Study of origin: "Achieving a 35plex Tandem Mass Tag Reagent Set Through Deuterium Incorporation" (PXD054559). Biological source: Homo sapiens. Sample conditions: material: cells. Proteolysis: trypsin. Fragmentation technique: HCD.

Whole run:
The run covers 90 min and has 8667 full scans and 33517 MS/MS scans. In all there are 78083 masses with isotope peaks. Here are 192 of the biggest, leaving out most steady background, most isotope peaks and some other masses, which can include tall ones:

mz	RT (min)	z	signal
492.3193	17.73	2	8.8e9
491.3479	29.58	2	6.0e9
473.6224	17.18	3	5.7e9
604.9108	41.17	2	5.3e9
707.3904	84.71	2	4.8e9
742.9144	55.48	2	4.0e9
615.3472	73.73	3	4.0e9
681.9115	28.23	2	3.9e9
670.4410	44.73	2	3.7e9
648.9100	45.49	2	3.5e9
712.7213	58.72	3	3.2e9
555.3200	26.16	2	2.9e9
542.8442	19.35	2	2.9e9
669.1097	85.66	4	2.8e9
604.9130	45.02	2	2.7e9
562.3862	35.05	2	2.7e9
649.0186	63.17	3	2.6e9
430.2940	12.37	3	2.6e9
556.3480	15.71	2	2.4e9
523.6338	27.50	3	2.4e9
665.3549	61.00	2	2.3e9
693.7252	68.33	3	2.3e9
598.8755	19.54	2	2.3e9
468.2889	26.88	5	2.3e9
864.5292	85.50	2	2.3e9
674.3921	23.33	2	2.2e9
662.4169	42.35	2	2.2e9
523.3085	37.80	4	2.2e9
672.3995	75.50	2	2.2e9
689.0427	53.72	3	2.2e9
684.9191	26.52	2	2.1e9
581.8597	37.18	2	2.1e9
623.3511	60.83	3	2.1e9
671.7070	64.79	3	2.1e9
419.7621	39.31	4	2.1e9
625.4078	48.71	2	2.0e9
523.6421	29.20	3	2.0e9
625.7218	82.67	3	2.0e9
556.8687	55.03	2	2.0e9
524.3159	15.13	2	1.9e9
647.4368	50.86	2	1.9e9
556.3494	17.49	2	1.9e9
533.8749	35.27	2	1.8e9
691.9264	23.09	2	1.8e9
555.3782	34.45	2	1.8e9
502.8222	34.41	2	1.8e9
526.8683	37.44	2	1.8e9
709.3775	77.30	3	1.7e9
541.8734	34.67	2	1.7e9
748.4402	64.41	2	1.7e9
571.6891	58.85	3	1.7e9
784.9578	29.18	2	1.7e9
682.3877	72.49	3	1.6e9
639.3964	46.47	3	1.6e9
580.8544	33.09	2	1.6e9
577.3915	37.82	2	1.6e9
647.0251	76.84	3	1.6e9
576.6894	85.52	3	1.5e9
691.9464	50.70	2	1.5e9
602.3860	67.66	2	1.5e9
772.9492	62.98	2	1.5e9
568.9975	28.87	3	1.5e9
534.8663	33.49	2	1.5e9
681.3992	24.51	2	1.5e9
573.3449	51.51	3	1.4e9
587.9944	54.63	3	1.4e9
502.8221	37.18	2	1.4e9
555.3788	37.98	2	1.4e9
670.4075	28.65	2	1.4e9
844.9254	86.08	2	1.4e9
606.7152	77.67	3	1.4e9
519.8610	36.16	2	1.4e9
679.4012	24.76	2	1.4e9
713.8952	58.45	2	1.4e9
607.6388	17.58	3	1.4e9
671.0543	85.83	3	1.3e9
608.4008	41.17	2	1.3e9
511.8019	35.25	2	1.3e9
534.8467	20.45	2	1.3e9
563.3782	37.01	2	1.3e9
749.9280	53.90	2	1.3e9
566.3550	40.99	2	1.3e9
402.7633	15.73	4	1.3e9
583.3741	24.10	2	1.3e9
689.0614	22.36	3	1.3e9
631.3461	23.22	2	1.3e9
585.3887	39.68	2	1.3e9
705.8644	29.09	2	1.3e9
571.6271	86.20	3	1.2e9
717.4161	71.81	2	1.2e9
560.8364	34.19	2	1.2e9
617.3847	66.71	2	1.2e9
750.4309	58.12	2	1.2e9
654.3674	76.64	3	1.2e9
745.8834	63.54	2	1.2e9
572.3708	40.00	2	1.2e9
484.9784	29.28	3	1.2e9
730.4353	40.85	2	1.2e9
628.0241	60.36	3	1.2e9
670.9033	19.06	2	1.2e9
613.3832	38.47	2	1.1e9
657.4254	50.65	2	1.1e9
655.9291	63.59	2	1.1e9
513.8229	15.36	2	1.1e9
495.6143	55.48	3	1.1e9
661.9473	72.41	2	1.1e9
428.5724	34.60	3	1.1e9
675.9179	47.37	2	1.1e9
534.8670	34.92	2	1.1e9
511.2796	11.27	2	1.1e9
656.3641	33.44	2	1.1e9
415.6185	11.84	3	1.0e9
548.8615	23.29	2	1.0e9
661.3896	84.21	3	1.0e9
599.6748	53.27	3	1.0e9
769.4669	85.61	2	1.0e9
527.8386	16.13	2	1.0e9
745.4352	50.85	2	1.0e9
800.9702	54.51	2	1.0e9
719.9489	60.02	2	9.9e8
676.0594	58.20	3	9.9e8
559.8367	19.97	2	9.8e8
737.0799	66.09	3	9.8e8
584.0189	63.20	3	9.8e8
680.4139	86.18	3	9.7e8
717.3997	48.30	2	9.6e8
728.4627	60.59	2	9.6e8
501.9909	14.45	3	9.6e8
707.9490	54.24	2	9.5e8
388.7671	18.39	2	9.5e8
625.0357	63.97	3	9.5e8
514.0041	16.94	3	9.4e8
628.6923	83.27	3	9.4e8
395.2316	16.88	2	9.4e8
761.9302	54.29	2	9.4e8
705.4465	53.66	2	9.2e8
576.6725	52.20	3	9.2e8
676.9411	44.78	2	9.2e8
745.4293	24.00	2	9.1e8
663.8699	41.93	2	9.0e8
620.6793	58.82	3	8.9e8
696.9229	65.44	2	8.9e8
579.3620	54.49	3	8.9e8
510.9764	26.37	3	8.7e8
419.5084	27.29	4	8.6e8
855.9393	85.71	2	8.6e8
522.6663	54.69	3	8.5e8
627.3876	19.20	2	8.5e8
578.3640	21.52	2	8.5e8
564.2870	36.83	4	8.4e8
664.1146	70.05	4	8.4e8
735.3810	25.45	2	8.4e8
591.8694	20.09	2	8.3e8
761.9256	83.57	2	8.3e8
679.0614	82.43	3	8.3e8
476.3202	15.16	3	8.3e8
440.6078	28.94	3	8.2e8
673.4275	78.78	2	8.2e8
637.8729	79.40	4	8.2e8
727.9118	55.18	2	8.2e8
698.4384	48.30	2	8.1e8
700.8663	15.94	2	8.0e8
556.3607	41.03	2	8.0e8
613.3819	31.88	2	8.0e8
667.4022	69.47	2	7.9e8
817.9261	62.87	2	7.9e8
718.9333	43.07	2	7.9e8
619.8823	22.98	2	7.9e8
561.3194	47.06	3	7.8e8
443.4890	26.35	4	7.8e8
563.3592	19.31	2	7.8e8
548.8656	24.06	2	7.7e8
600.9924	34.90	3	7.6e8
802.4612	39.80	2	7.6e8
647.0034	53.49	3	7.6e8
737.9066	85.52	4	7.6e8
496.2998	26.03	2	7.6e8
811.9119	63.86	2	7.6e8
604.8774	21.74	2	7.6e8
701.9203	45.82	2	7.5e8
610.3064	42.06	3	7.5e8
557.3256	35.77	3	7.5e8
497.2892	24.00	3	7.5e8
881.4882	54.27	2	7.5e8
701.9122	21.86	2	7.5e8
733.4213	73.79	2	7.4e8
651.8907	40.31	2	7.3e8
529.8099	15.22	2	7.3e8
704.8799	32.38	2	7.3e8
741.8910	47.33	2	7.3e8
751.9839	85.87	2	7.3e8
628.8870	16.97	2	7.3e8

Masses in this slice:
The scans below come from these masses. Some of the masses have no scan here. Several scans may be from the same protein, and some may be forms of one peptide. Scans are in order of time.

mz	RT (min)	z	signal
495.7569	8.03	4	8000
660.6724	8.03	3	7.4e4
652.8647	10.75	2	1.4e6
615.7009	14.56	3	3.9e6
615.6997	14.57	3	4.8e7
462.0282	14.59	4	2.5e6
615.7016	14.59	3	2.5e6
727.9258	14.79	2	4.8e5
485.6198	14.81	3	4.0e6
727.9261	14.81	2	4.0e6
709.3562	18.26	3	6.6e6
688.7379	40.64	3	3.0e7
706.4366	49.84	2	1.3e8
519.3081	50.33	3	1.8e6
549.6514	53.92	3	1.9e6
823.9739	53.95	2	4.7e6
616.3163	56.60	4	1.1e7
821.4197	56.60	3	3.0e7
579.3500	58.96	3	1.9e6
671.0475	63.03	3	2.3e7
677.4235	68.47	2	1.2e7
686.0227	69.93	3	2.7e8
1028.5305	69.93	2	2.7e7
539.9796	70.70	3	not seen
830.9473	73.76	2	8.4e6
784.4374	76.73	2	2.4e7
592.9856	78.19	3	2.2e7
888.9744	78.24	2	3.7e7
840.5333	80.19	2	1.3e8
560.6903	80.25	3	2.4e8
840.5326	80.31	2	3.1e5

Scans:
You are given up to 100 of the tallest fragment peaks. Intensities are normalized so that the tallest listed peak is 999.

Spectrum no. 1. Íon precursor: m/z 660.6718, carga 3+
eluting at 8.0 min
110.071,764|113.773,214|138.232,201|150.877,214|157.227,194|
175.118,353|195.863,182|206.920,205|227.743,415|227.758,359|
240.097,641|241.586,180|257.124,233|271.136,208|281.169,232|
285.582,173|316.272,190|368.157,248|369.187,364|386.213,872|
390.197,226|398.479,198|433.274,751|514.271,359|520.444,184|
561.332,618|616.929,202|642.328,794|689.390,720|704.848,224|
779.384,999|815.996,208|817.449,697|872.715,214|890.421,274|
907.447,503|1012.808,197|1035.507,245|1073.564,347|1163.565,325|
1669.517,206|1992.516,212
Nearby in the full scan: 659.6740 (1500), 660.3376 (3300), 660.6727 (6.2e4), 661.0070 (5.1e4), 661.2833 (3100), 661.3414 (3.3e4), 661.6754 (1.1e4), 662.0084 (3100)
Peptide call: (tmtpro)-QQQQQQQHQQPNR [secure]
Ions assigned:
m/z 110.071: immonium H
m/z 175.118: y1
m/z 257.124: int(QQ)
m/z 369.187: y3-NH3
m/z 386.213: y3
m/z 390.197: y6²⁺
m/z 433.274: b1
m/z 514.271: y4
m/z 561.332: b2
m/z 642.328: y5
m/z 689.390: b3
m/z 779.384: y6
m/z 817.449: b4
m/z 890.421: y7-NH3
m/z 907.447: y7
m/z 1035.507: y8
m/z 1073.564: b6
m/z 1163.565: y9

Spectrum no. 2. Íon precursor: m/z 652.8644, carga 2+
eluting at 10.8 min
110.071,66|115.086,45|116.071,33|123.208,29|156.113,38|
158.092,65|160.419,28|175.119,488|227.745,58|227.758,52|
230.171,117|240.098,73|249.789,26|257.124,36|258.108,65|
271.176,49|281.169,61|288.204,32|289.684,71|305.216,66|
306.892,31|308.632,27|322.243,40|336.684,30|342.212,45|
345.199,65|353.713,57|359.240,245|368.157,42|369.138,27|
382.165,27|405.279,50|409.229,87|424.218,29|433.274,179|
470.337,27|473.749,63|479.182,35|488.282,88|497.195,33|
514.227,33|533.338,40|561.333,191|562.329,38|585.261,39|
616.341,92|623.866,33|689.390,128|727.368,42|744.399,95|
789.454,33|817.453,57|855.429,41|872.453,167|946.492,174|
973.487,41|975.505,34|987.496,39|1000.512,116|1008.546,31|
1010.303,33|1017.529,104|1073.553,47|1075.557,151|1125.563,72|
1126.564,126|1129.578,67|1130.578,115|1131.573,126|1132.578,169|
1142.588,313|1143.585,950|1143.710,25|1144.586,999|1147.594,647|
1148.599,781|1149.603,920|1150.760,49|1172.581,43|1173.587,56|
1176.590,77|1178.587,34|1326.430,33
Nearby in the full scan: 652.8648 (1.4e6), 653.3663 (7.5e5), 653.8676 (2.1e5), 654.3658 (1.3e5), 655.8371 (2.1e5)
Peptide call: (tmtpro)-QQQQEALR [secure]
Ions assigned:
m/z 158.092: y1-NH3
m/z 175.119: y1
m/z 271.176: y2-NH3
m/z 288.204: y2
m/z 305.216: cleaved tag
m/z 342.212: y3-NH3
m/z 359.240: y3
m/z 405.279: a1
m/z 433.274: b1
m/z 488.282: y4
m/z 514.227: int(QQQE)
m/z 533.338: a2
m/z 561.333: b2
m/z 616.341: y5
m/z 689.390: b3
m/z 727.368: y6-NH3
m/z 744.399: y6
m/z 789.454: a4
m/z 817.453: b4
m/z 855.429: y7-NH3
m/z 872.453: y7
m/z 946.492: b5
m/z 1000.512: b6-NH3
m/z 1017.529: b6

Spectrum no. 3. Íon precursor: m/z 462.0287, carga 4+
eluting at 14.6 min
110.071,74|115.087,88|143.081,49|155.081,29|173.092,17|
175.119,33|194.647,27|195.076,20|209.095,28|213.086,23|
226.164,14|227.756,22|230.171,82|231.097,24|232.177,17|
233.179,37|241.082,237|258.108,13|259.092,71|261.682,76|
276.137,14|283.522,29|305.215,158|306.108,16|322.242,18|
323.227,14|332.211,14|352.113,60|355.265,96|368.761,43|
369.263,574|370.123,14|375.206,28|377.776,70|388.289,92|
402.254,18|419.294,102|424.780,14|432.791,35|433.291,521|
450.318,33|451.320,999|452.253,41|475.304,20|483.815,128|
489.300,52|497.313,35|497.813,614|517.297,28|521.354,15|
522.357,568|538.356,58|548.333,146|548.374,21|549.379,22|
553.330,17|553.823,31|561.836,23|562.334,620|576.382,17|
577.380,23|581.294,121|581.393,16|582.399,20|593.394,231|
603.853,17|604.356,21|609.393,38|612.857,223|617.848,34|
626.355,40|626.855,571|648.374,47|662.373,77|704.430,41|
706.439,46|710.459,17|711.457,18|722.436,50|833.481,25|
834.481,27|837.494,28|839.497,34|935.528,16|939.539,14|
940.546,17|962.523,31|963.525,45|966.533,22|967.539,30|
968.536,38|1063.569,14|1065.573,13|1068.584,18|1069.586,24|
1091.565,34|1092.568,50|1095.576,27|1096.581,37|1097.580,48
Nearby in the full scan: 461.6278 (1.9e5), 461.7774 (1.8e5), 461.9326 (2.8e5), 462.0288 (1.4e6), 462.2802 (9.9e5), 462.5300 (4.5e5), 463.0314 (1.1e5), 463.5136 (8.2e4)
Peptide call: (tmtpro)-K(tmtpro)QEEEAAK(tmtpro) [secure]
Ions assigned:
m/z 115.087: int(AA-CO)
m/z 143.081: int(AA)
m/z 226.164: y1²⁺
m/z 231.097: int(EE-CO)
m/z 241.082: int(EE-H2O)
m/z 258.108: int(QE)
m/z 259.092: int(EE)
m/z 261.682: y2²⁺
m/z 305.215: cleaved tag
m/z 369.263: b1²⁺
m/z 424.780: b2-NH3²⁺
m/z 433.291: b2²⁺
m/z 451.320: y1
m/z 489.300: b3-NH3²⁺
m/z 497.813: b3²⁺
m/z 522.357: y2
m/z 553.330: b4-H2O²⁺
m/z 553.823: b4-NH3²⁺
m/z 562.334: b4²⁺
m/z 593.394: y3
m/z 617.848: b5-H2O²⁺
m/z 626.855: b5²⁺
m/z 662.373: b6²⁺
m/z 704.430: y4-H2O
m/z 722.436: y4

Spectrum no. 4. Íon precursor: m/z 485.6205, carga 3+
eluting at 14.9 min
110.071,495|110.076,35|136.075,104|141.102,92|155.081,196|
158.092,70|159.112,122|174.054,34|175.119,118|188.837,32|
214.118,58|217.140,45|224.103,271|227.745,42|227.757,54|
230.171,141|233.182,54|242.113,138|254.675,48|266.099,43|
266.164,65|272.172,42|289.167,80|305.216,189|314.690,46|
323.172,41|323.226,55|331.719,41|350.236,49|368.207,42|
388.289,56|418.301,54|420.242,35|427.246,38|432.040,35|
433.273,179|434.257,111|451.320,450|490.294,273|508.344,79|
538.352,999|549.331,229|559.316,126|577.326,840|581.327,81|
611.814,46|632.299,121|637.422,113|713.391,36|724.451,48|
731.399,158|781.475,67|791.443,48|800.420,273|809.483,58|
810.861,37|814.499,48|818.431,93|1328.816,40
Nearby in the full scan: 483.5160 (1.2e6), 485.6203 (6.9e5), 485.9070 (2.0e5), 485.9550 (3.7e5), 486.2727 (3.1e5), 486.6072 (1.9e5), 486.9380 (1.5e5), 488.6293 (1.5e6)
Peptide call: (tmtpro)-QGSPGSVSK(tmtpro) [secure]
Ions assigned:
m/z 155.081: int(PG)
m/z 224.103: int(GSP-H2O)
m/z 242.113: int(GSP)
m/z 305.216: cleaved tag
m/z 433.273: b1
m/z 451.320: y1
m/z 490.294: b2
m/z 538.352: y2
m/z 549.331: a3
m/z 559.316: b3-H2O
m/z 577.326: b3
m/z 637.422: y3
m/z 713.391: b5-H2O
m/z 724.451: y4
m/z 731.399: b5
m/z 781.475: y5
m/z 800.420: b6-H2O
m/z 818.431: b6

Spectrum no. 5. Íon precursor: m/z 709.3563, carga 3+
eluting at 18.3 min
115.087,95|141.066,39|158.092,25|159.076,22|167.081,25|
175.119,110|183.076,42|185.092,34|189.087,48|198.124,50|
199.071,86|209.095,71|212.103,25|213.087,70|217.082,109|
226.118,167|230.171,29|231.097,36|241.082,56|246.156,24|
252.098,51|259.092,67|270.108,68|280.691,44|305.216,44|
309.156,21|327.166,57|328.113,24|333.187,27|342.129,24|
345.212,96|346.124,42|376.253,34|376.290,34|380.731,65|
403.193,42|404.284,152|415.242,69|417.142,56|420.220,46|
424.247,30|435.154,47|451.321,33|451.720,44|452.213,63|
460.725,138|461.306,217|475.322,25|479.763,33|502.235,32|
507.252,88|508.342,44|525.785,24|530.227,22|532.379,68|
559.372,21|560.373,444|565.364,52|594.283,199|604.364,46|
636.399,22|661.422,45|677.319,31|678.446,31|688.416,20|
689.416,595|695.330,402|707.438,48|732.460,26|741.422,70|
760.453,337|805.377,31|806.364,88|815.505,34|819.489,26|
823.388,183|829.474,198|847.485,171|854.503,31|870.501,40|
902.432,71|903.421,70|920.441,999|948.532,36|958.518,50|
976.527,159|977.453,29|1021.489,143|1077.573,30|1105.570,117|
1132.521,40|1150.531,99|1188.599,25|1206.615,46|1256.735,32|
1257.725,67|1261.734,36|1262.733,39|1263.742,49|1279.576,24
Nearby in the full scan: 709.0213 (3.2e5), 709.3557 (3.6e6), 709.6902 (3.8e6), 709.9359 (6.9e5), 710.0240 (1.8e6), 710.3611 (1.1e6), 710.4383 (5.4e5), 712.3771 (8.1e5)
Peptide call: (tmtpro)-VGVEASEETPQTSSSSAR [secure]
Ions assigned:
m/z 141.066: int(AS-H2O)
m/z 158.092: y1-NH3
m/z 159.076: int(AS)
m/z 175.119: y1
m/z 189.087: int(TS)
m/z 198.124: int(PQ-CO)
m/z 199.071: int(SE-H2O)
m/z 213.087: int(ET-H2O)
m/z 217.082: int(SE)
m/z 226.118: int(PQ)
m/z 231.097: int(ET)
m/z 241.082: int(EE-H2O)
m/z 246.156: y2
m/z 259.092: int(EE)
m/z 305.216: cleaved tag
m/z 309.156: int(TPQ-H2O)
m/z 327.166: int(TPQ)
m/z 328.113: int(SEE-H2O)
m/z 333.187: y3
m/z 346.124: int(SEE)
m/z 376.290: a1
m/z 403.193: y4-NH3
m/z 404.284: b1
m/z 420.220: y4
m/z 451.720: y9-H2O²⁺
m/z 452.213: y9-NH3²⁺
m/z 460.725: y9²⁺
m/z 461.306: b2
m/z 507.252: y5
m/z 532.379: a3
m/z 560.373: b3
m/z 594.283: y6
m/z 661.422: a4
m/z 677.319: y7-H2O
m/z 689.416: b4
m/z 695.330: y7
m/z 732.460: a5
m/z 760.453: b5
m/z 805.377: y8-H2O
m/z 806.364: y8-NH3
m/z 819.489: a6
m/z 823.388: y8
m/z 829.474: b6-H2O
m/z 847.485: b6
m/z 902.432: y9-H2O
m/z 903.421: y9-NH3
m/z 920.441: y9
m/z 948.532: a7
m/z 958.518: b7-H2O
m/z 976.527: b7
m/z 1021.489: y10
m/z 1077.573: a8
m/z 1105.570: b8
m/z 1132.521: y11-H2O
m/z 1150.531: y11
m/z 1188.599: b9-H2O
m/z 1206.615: b9
m/z 1279.576: y12

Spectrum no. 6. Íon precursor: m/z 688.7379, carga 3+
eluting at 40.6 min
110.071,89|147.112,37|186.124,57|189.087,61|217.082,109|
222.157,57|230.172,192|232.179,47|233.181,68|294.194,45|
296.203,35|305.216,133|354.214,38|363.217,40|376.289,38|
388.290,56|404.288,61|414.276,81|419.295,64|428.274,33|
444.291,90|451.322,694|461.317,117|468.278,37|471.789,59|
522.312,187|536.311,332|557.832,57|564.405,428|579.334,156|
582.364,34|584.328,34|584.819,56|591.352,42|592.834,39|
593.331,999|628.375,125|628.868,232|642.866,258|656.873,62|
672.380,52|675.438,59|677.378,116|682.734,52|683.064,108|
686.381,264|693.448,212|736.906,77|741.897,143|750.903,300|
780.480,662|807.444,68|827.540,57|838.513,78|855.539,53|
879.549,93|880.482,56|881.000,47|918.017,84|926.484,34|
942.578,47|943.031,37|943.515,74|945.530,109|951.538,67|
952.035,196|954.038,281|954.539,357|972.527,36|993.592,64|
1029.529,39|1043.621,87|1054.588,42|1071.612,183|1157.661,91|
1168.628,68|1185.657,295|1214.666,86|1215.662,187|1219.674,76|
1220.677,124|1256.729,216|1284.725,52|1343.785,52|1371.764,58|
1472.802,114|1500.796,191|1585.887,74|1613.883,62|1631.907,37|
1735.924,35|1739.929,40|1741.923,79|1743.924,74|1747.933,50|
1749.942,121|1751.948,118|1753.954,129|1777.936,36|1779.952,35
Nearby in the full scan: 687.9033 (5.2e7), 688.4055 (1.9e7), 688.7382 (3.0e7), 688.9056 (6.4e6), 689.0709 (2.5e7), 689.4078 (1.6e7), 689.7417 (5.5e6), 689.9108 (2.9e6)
Peptide call: (tmtpro)-RPSPLSENVSELK(tmtpro) [secure]
Ions assigned:
m/z 189.087: int(SE-CO)
m/z 217.082: int(SE)
m/z 305.216: cleaved tag
m/z 363.217: b4-NH3²⁺
m/z 428.274: b5²⁺
m/z 451.322: y1
m/z 461.317: b1
m/z 471.789: b6²⁺
m/z 536.311: b7²⁺
m/z 564.405: y2
m/z 584.328: b8-H2O²⁺
m/z 584.819: b8-NH3²⁺
m/z 593.331: b8²⁺
m/z 628.375: b3-NH3
m/z 642.866: b9²⁺
m/z 675.438: y3-H2O
m/z 677.378: b10-H2O²⁺
m/z 682.734: prec-H2O³⁺
m/z 683.064: prec-NH3³⁺
m/z 686.381: b10²⁺
m/z 693.448: y3
m/z 741.897: b11-H2O²⁺
m/z 750.903: b11²⁺
m/z 780.480: y4
m/z 807.444: b12²⁺
m/z 827.540: a5
m/z 838.513: b5-NH3
m/z 855.539: b5
m/z 879.549: y5
m/z 942.578: b6
m/z 993.592: y6
m/z 1043.621: a7
m/z 1054.588: b7-NH3
m/z 1071.612: b7
m/z 1157.661: a8
m/z 1168.628: b8-NH3
m/z 1185.657: b8
m/z 1256.729: a9
m/z 1284.725: b9
m/z 1371.764: b10
m/z 1472.802: a11
m/z 1500.796: b11
m/z 1585.887: y12-H2O
m/z 1613.883: b12

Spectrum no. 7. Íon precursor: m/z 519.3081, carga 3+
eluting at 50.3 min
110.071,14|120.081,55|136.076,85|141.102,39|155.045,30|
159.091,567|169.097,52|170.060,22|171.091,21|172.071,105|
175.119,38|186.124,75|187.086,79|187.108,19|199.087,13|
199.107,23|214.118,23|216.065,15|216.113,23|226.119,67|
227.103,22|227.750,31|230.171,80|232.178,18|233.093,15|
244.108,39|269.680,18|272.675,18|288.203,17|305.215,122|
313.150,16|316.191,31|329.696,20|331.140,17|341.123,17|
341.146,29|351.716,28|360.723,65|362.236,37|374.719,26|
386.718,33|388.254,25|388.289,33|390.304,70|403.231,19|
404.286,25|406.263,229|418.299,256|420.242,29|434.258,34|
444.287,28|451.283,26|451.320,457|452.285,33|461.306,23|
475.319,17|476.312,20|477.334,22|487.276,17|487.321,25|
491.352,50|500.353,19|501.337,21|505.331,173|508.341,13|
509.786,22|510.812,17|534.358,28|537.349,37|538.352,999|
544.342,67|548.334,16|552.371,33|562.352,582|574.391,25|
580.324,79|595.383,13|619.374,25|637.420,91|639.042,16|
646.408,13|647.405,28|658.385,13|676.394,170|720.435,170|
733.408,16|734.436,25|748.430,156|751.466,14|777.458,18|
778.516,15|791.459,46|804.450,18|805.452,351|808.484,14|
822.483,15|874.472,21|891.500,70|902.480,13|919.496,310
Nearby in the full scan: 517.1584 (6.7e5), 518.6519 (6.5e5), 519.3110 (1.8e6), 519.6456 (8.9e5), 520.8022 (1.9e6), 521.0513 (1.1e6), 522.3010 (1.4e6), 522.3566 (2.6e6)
Peptide call: (tmtpro)-LSGWGNVSK(tmtpro) [secure]
Ions assigned:
m/z 159.091: immonium W
m/z 169.097: int(VS-H2O)
m/z 172.071: int(GN)
m/z 186.124: int(NV-CO)
m/z 187.108: int(VS)
m/z 214.118: int(NV)
m/z 216.113: int(GW-CO)
m/z 244.108: int(GW)
m/z 269.680: y2²⁺
m/z 305.215: cleaved tag
m/z 331.140: int(SGW)
m/z 390.304: a1
m/z 418.299: b1
m/z 451.320: y1
m/z 477.334: a2
m/z 487.321: b2-H2O
m/z 505.331: b2
m/z 534.358: a3
m/z 538.352: y2
m/z 544.342: b3-H2O
m/z 562.352: b3
m/z 637.420: y3
m/z 720.435: a4
m/z 734.436: y4-NH3
m/z 748.430: b4
m/z 751.466: y4
m/z 777.458: a5
m/z 791.459: y5-NH3
m/z 805.452: b5
m/z 808.484: y5
m/z 891.500: a6
m/z 919.496: b6

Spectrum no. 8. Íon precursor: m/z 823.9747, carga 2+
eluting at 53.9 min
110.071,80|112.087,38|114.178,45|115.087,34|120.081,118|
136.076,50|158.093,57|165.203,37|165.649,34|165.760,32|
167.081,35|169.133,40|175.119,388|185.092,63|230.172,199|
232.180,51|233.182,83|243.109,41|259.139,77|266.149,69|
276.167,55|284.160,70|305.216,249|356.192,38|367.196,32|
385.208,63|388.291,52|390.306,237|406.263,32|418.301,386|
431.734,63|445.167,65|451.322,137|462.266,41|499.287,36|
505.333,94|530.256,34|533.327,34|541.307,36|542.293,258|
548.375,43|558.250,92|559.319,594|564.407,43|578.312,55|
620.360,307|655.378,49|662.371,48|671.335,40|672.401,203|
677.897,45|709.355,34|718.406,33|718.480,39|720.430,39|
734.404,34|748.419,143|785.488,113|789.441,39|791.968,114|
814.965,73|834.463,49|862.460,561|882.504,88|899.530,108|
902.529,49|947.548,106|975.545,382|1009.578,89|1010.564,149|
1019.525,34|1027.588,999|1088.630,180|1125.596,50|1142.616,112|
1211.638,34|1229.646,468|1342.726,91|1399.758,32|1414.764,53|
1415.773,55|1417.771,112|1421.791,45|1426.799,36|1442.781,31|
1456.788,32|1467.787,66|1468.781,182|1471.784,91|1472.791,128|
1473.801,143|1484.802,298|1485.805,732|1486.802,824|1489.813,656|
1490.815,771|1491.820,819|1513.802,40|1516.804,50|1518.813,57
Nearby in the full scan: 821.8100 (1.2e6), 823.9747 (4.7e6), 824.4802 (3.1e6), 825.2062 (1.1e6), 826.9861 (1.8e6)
Peptide call: (tmtpro)-ISDQNIIPSVTR [secure]
Ions assigned:
m/z 112.087: immonium R-NH3
m/z 158.093: y1-NH3
m/z 167.081: int(PS-H2O)
m/z 175.119: y1
m/z 185.092: int(PS)
m/z 243.109: int(QN)
m/z 259.139: y2-NH3
m/z 266.149: int(PSV-H2O)
m/z 276.167: y2
m/z 284.160: int(PSV)
m/z 305.216: cleaved tag
m/z 356.192: int(QNI)
m/z 385.208: int(PSVT)
m/z 390.306: a1
m/z 418.301: b1
m/z 445.167: int(SDQN)
m/z 462.266: y4
m/z 505.333: b2
m/z 541.307: y5-H2O
m/z 542.293: y5-NH3
m/z 559.319: y5
m/z 620.360: b3
m/z 655.378: y6-NH3
m/z 672.401: y6
m/z 748.419: b4
m/z 785.488: y7
m/z 814.965: prec-H2O²⁺
m/z 834.463: a5
m/z 862.460: b5
m/z 882.504: y8-NH3
m/z 899.530: y8
m/z 947.548: a6
m/z 975.545: b6
m/z 1009.578: y9-H2O
m/z 1010.564: y9-NH3
m/z 1027.588: y9
m/z 1088.630: b7
m/z 1125.596: y10-NH3
m/z 1142.616: y10
m/z 1211.638: y11-H2O
m/z 1229.646: y11

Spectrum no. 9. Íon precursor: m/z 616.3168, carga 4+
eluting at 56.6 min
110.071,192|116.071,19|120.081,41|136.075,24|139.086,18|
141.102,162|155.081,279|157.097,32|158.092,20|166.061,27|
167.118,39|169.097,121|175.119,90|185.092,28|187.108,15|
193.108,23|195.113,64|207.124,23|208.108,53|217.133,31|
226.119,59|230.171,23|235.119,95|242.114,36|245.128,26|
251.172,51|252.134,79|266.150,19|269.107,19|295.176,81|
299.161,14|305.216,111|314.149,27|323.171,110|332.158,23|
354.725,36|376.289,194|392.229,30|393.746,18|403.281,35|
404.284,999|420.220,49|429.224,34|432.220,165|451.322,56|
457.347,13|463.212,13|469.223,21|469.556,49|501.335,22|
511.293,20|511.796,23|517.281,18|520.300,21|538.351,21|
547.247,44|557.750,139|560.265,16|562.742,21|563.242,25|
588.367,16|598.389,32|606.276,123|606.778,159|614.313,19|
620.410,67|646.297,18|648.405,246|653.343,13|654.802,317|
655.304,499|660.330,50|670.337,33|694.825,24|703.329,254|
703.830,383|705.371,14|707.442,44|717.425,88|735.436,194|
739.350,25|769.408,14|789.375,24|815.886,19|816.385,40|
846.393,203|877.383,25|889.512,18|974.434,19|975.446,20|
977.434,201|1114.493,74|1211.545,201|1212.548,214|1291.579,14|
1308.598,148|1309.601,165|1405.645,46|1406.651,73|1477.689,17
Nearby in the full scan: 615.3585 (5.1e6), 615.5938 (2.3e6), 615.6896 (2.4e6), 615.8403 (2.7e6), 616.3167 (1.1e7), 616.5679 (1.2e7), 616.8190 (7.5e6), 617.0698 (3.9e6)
Peptide call: (tmtpro)-VPFSPGPAPPPHMGELDQER [secure]
Ions assigned:
m/z 110.071: immonium H
m/z 120.081: immonium F
m/z 141.102: int(PA-CO)
m/z 155.081: int(PG)
m/z 157.097: int(SP-CO)
m/z 158.092: y1-NH3
m/z 167.118: int(PP-CO)
m/z 169.097: int(PA)
m/z 175.119: y1
m/z 185.092: int(SP)
m/z 195.113: int(PP)
m/z 207.124: int(PH-CO)
m/z 217.133: int(PF-CO)
m/z 226.119: int(GPA)
m/z 235.119: int(PH)
m/z 242.114: int(SPG)
m/z 245.128: int(PF)
m/z 252.134: int(PGP)
m/z 266.150: int(PAP)
m/z 269.107: int(HM)
m/z 305.216: cleaved tag
m/z 314.149: int(PFS-H2O)
m/z 323.171: int(PGPA)
m/z 332.158: int(PFS)
m/z 376.289: a1
m/z 404.284: b1
m/z 429.224: int(PPPH)
m/z 432.220: y3
m/z 463.212: int(PPHM)
m/z 469.223: y12³⁺
m/z 501.335: b2
m/z 547.247: y4
m/z 557.750: y9²⁺
m/z 560.265: int(PPPHM)
m/z 606.276: y10²⁺
m/z 606.778: y10²⁺ isotope
m/z 620.410: a3
m/z 648.405: b3
m/z 654.802: y11²⁺
m/z 655.304: y11²⁺ isotope
m/z 660.330: y5
m/z 703.329: y12²⁺
m/z 703.830: y12²⁺ isotope
m/z 707.442: a4
m/z 717.425: b4-H2O
m/z 735.436: b4
m/z 789.375: y6
m/z 815.886: y15²⁺
m/z 846.393: y7
m/z 889.512: b6
m/z 977.434: y8
m/z 1114.493: y9
m/z 1211.545: y10
m/z 1212.548: y10 isotope
m/z 1291.579: y11-NH3
m/z 1308.598: y11
m/z 1309.601: y11 isotope
m/z 1405.645: y12
m/z 1406.651: y12 isotope

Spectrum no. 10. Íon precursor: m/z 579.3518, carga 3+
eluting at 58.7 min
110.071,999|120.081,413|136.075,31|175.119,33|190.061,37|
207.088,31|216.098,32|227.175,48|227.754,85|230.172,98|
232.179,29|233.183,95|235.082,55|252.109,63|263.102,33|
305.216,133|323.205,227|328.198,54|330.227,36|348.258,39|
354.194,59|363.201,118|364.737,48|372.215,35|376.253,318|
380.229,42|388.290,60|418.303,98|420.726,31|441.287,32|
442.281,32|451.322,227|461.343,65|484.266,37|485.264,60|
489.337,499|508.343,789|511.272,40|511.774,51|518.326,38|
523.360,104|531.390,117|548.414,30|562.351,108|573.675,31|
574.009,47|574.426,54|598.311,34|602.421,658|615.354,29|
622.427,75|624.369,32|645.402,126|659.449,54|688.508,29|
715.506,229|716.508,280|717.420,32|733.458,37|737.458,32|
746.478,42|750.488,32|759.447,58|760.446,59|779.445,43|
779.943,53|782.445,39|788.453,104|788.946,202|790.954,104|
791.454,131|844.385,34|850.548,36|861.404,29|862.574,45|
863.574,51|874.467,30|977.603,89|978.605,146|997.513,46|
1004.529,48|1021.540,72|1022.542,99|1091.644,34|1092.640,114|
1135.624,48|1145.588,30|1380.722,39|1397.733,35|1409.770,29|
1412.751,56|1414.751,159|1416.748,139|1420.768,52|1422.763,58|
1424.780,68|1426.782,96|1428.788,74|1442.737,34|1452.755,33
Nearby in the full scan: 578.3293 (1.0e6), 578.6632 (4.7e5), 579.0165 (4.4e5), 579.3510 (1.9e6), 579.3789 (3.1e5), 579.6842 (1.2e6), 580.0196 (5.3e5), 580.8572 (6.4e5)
Peptide call: no confident match

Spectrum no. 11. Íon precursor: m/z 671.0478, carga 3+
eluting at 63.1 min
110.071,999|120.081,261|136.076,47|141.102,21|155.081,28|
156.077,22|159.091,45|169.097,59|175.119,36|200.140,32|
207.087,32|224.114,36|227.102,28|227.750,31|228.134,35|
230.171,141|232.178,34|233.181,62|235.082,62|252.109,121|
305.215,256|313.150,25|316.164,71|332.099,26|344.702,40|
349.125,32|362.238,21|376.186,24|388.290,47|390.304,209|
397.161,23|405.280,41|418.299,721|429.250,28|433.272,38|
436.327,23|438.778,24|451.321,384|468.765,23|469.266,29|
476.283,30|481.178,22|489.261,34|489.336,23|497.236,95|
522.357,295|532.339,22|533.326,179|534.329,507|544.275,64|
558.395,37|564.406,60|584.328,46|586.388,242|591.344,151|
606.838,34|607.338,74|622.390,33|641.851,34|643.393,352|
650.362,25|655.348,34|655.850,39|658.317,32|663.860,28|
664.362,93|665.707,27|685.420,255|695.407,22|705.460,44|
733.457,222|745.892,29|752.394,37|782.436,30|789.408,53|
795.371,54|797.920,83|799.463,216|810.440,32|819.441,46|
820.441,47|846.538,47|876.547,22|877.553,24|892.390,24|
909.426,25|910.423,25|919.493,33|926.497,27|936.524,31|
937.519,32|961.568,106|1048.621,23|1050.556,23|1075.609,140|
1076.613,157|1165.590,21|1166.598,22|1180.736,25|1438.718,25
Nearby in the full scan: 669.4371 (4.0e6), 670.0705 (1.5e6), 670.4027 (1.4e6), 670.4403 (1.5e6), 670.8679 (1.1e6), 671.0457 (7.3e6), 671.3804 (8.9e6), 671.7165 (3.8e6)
Peptide call: (tmtpro)-LPAFLDNHNYAK(tmtpro) [secure]
Ions assigned:
m/z 110.071: immonium H
m/z 120.081: immonium F
m/z 136.076: immonium Y
m/z 141.102: int(PA-CO)
m/z 169.097: int(PA)
m/z 224.114: int(NH-CO)
m/z 252.109: int(NH)
m/z 305.215: cleaved tag
m/z 316.164: int(PAF)
m/z 376.186: int(FLD)
m/z 390.304: a1
m/z 418.299: b1
m/z 429.250: int(PAFL)
m/z 451.321: y1
m/z 468.765: y5²⁺
m/z 481.178: int(DNHN)
m/z 522.357: y2
m/z 544.275: int(PAFLD)
m/z 558.395: a3
m/z 586.388: b3
m/z 606.838: b8²⁺
m/z 655.348: b9-NH3²⁺
m/z 655.850: b9-NH3²⁺ isotope
m/z 658.317: int(PAFLDN)
m/z 663.860: b9²⁺
m/z 685.420: y3
m/z 705.460: a4
m/z 733.457: b4
m/z 782.436: y4-NH3
m/z 799.463: y4
m/z 846.538: b5
m/z 919.493: y5-NH3
m/z 936.524: y5
m/z 937.519: y5 isotope
m/z 961.568: b6
m/z 1050.556: y6
m/z 1075.609: b7
m/z 1076.613: b7 isotope
m/z 1165.590: y7
m/z 1166.598: y7 isotope

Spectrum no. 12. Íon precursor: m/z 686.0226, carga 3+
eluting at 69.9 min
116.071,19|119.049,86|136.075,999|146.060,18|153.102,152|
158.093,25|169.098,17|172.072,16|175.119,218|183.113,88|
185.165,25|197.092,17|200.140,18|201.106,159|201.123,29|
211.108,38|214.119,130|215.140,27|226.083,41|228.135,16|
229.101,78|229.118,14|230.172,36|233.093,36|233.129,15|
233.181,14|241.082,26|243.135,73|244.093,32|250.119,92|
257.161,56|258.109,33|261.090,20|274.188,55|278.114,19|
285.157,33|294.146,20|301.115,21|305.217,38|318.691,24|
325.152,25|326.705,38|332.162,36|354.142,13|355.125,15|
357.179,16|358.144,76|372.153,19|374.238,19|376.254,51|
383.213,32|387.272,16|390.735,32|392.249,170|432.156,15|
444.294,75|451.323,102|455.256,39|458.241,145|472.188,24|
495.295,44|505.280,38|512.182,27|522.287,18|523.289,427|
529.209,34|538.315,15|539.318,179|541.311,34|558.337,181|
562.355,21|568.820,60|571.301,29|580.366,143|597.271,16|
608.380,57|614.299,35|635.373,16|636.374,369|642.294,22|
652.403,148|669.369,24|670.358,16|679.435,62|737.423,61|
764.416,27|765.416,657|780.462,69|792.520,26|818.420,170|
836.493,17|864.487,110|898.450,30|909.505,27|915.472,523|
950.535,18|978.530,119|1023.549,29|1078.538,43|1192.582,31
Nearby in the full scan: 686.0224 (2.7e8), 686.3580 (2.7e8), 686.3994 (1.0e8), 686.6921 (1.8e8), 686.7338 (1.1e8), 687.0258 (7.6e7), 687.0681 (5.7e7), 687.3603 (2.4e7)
Peptide call: (tmtpro)-SMLEVNYPMENGIVR [secure]
Ions assigned:
m/z 136.075: immonium Y
m/z 158.093: y1-NH3
m/z 172.072: int(NG)
m/z 175.119: y1
m/z 201.106: int(PM-CO)
m/z 201.123: int(EV-CO)
m/z 211.108: int(EV-H2O)
m/z 214.119: int(VN)
m/z 215.140: int(LE-CO)
m/z 226.083: int(EN-H2O)
m/z 229.101: int(PM)
m/z 229.118: int(EV)
m/z 243.135: int(LE)
m/z 244.093: int(EN)
m/z 250.119: int(NY-CO)
m/z 257.161: y2-NH3
m/z 261.090: int(ME)
m/z 274.188: y2
m/z 278.114: int(NY)
m/z 285.157: int(NGI)
m/z 301.115: int(ENG)
m/z 305.217: cleaved tag
m/z 358.144: int(PME)
m/z 387.272: y3
m/z 392.249: b1
m/z 432.156: int(MENG)
m/z 444.294: y4
m/z 458.241: y8²⁺
m/z 472.188: int(PMEN)
m/z 495.295: a2
m/z 505.280: b2-H2O
m/z 523.289: b2
m/z 529.209: int(PMENG)
m/z 541.311: y5-NH3
m/z 558.337: y5
m/z 608.380: a3
m/z 636.374: b3
m/z 642.294: int(PMENGI)
m/z 669.369: y6-H2O
m/z 670.358: y6-NH3
m/z 737.423: a4
m/z 765.416: b4
m/z 818.420: y7
m/z 836.493: a5
m/z 864.487: b5
m/z 898.450: y8-NH3
m/z 915.472: y8
m/z 950.535: a6
m/z 978.530: b6
m/z 1078.538: y9
m/z 1192.582: y10

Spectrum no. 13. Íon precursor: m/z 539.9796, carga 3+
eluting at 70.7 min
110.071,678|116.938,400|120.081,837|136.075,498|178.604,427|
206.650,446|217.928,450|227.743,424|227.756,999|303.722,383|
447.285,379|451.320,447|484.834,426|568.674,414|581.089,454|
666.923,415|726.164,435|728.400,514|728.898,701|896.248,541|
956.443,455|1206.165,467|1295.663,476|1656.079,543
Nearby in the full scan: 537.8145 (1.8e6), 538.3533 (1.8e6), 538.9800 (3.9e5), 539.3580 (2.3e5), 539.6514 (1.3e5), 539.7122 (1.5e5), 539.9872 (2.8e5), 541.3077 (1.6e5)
Peptide call: none found

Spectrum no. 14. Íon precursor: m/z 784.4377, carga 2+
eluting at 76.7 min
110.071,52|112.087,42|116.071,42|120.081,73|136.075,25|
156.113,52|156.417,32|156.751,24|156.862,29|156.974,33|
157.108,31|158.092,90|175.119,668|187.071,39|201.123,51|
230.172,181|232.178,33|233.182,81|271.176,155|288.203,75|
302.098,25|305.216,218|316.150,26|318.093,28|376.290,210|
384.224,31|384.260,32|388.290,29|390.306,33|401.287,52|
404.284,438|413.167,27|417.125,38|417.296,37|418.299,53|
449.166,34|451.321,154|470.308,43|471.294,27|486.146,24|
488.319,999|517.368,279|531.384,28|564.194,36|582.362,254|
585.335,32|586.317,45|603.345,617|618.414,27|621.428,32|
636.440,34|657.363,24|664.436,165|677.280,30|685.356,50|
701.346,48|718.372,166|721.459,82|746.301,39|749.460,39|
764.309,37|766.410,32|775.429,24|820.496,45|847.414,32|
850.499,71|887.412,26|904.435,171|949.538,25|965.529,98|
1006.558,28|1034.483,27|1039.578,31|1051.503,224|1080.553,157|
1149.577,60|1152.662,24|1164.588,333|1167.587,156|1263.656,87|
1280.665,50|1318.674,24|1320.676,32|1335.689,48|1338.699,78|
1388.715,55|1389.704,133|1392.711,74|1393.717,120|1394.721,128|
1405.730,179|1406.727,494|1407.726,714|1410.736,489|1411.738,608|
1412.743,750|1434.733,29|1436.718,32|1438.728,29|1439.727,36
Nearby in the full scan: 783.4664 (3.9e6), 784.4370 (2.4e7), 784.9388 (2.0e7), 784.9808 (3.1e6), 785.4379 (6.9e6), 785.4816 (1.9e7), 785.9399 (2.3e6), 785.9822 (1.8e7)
Peptide call: (tmtpro)-VLFGEDDSLLR [secure]
Ions assigned:
m/z 112.087: immonium R-NH3
m/z 120.081: immonium F
m/z 157.108: y1-H2O
m/z 158.092: y1-NH3
m/z 175.119: y1
m/z 187.071: int(GE)
m/z 201.123: int(SL)
m/z 271.176: y2-NH3
m/z 288.203: y2
m/z 302.098: int(GED)
m/z 305.216: cleaved tag
m/z 316.150: int(DSL)
m/z 318.093: int(DDS)
m/z 376.290: a1
m/z 384.260: y3-NH3
m/z 401.287: y3
m/z 404.284: b1
m/z 417.125: int(GEDD)
m/z 449.166: int(FGED)
m/z 470.308: y4-H2O
m/z 471.294: y4-NH3
m/z 488.319: y4
m/z 517.368: b2
m/z 585.335: y5-H2O
m/z 586.317: y5-NH3
m/z 603.345: y5
m/z 636.440: a3
m/z 664.436: b3
m/z 701.346: y6-NH3
m/z 718.372: y6
m/z 721.459: b4
m/z 775.429: prec-H2O²⁺
m/z 847.414: y7
m/z 850.499: b5
m/z 887.412: y8-NH3
m/z 904.435: y8
m/z 965.529: b6
m/z 1034.483: y9-NH3
m/z 1051.503: y9
m/z 1080.553: b7
m/z 1149.577: b8-H2O
m/z 1164.588: y10
m/z 1167.587: b8
m/z 1280.665: b9

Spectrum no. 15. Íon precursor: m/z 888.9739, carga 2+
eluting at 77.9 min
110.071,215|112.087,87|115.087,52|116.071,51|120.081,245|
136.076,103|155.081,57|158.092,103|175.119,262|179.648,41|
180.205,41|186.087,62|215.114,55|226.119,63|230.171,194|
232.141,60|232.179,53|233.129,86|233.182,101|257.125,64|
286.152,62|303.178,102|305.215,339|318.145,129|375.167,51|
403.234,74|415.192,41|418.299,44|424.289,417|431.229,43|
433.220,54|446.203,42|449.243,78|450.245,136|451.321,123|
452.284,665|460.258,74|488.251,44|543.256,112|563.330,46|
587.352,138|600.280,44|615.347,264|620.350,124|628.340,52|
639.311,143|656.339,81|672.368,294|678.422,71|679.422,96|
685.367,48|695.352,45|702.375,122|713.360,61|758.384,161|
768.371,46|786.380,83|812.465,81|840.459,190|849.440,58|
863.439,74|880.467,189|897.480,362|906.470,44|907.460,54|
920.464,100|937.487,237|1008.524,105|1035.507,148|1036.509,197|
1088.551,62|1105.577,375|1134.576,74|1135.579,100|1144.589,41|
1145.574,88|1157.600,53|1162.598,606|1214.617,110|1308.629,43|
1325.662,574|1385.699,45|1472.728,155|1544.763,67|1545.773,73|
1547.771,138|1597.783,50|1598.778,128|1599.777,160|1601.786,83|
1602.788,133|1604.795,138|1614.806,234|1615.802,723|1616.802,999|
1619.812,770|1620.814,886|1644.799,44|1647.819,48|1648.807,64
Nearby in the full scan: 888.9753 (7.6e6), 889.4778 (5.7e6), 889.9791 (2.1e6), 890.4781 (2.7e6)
Peptide call: (tmtpro)-FYGPAGPYGIFAGR [secure]
Ions assigned:
m/z 112.087: immonium R-NH3
m/z 120.081: immonium F
m/z 136.076: immonium Y
m/z 155.081: int(GP)
m/z 158.092: y1-NH3
m/z 175.119: y1
m/z 215.114: y2-NH3
m/z 226.119: int(GPA)
m/z 232.141: y2
m/z 286.152: y3-NH3
m/z 303.178: y3
m/z 305.215: cleaved tag
m/z 318.145: int(YGP)
m/z 375.167: int(GPYG)
m/z 424.289: a1
m/z 431.229: int(PYGI)
m/z 433.220: y4-NH3
m/z 450.245: y4
m/z 452.284: b1
m/z 543.256: int(PAGPYG)
m/z 563.330: y5
m/z 587.352: a2
m/z 615.347: b2
m/z 620.350: y6
m/z 672.368: b3
m/z 812.465: a5
m/z 840.459: b5
m/z 863.439: y8-NH3
m/z 880.467: y8
m/z 897.480: b6
m/z 920.464: y9-NH3
m/z 937.487: y9
m/z 1008.524: y10
m/z 1088.551: y11-NH3
m/z 1105.577: y11
m/z 1145.574: y12-NH3
m/z 1157.600: b8
m/z 1162.598: y12
m/z 1214.617: b9
m/z 1308.629: y13-NH3
m/z 1325.662: y13

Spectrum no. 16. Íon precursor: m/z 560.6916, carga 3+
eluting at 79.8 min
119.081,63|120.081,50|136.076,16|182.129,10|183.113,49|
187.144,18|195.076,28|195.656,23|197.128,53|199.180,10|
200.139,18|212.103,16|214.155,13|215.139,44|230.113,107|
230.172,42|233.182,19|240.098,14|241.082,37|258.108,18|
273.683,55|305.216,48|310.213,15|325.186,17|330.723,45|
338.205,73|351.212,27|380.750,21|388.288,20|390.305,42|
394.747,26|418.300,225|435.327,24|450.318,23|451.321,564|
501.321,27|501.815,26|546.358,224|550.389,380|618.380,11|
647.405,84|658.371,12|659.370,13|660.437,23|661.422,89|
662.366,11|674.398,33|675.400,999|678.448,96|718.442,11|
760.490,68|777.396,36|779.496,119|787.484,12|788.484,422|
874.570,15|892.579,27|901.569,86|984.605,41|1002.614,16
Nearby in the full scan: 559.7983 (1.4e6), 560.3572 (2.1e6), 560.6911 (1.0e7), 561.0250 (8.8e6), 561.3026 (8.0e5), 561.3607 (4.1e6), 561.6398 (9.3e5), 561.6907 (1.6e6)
Peptide call: (tmtpro)-IQEILTQVK(tmtpro) [secure]
Ions assigned:
m/z 187.144: int(LT-CO)
m/z 197.128: int(LT-H2O)
m/z 212.103: int(TQ-H2O)
m/z 215.139: int(LT)
m/z 230.113: int(TQ)
m/z 240.098: int(QE-H2O)
m/z 258.108: int(QE)
m/z 305.216: cleaved tag
m/z 390.305: a1
m/z 418.300: b1
m/z 451.321: y1
m/z 546.358: b2
m/z 550.389: y2
m/z 647.405: a3
m/z 658.371: b3-NH3
m/z 660.437: y3-H2O
m/z 661.422: y3-NH3
m/z 675.400: b3
m/z 678.448: y3
m/z 760.490: a4
m/z 779.496: y4
m/z 788.484: b4
m/z 874.570: y5-H2O
m/z 892.579: y5
m/z 901.569: b5
m/z 984.605: b6-H2O
m/z 1002.614: b6

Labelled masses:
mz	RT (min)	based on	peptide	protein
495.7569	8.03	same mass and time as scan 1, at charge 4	(tmtpro)-QQQQQQQHQQPNR	GIGYF2
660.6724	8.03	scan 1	(tmtpro)-QQQQQQQHQQPNR	GIGYF2
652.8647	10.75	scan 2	(tmtpro)-QQQQEALR	GIGYF2
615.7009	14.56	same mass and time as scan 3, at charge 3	(tmtpro)-K(tmtpro)QEEEAAK(tmtpro)	GIGYF2
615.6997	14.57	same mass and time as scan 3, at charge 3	(tmtpro)-K(tmtpro)QEEEAAK(tmtpro)	GIGYF2
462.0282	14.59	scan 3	(tmtpro)-K(tmtpro)QEEEAAK(tmtpro)	GIGYF2
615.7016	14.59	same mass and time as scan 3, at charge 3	(tmtpro)-K(tmtpro)QEEEAAK(tmtpro)	GIGYF2
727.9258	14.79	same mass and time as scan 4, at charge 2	(tmtpro)-QGSPGSVSK(tmtpro)	IGF2BP3
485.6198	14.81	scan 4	(tmtpro)-QGSPGSVSK(tmtpro)	IGF2BP3
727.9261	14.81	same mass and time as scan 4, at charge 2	(tmtpro)-QGSPGSVSK(tmtpro)	IGF2BP3
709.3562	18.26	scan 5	(tmtpro)-VGVEASEETPQTSSSSAR	GIGYF2
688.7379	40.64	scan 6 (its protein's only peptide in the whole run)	(tmtpro)-RPSPLSENVSELK(tmtpro)	CDCA3 (rests on one peptide)
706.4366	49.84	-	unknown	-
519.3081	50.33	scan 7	(tmtpro)-LSGWGNVSK(tmtpro)	GIGYF2
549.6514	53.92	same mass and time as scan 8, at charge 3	(tmtpro)-ISDQNIIPSVTR	GIGYF2
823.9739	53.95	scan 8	(tmtpro)-ISDQNIIPSVTR	GIGYF2
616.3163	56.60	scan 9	(tmtpro)-VPFSPGPAPPPHMGELDQER	GIGYF2
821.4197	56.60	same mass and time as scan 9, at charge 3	(tmtpro)-VPFSPGPAPPPHMGELDQER	GIGYF2
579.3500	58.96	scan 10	unknown	-
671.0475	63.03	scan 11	(tmtpro)-LPAFLDNHNYAK(tmtpro)	BAP1
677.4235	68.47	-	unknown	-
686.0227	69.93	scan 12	(tmtpro)-SMLEVNYPMENGIVR	ACTR2
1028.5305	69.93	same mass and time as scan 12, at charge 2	(tmtpro)-SMLEVNYPMENGIVR	ACTR2
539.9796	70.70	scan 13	unknown	-
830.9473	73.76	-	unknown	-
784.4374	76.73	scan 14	(tmtpro)-VLFGEDDSLLR	BAP1
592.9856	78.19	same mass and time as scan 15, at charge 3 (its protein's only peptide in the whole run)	(tmtpro)-FYGPAGPYGIFAGR	PGRMC2 (rests on one peptide)
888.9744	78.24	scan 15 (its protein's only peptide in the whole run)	(tmtpro)-FYGPAGPYGIFAGR	PGRMC2 (rests on one peptide)
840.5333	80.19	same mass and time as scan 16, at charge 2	(tmtpro)-IQEILTQVK(tmtpro)	IGF2BP3
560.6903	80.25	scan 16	(tmtpro)-IQEILTQVK(tmtpro)	IGF2BP3
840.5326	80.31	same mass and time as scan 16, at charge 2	(tmtpro)-IQEILTQVK(tmtpro)	IGF2BP3

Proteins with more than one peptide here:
- Scans 1, 2, 3, 5, 7, 8 and 9: 7 peptides of GRB10-interacting GYF protein 2 (GIGYF2, Q6Y7W6). These scans cover residues 362-379, 590-609, 670-681, 842-849, 900-907, 986-994 and 1016-1028 of its 1299 residues.
- Scans 4 and 16: 2 peptides of Insulin-like growth factor 2 mRNA-binding protein 3 (IGF2BP3, O00425). These scans cover residues 182-190 and 553-561 of its 579 residues.
- Scans 11 and 14: 2 peptides of Ubiquitin carboxyl-terminal hydrolase BAP1 (BAP1, Q92560). These scans cover residues 357-368 and 530-540 of its 729 residues.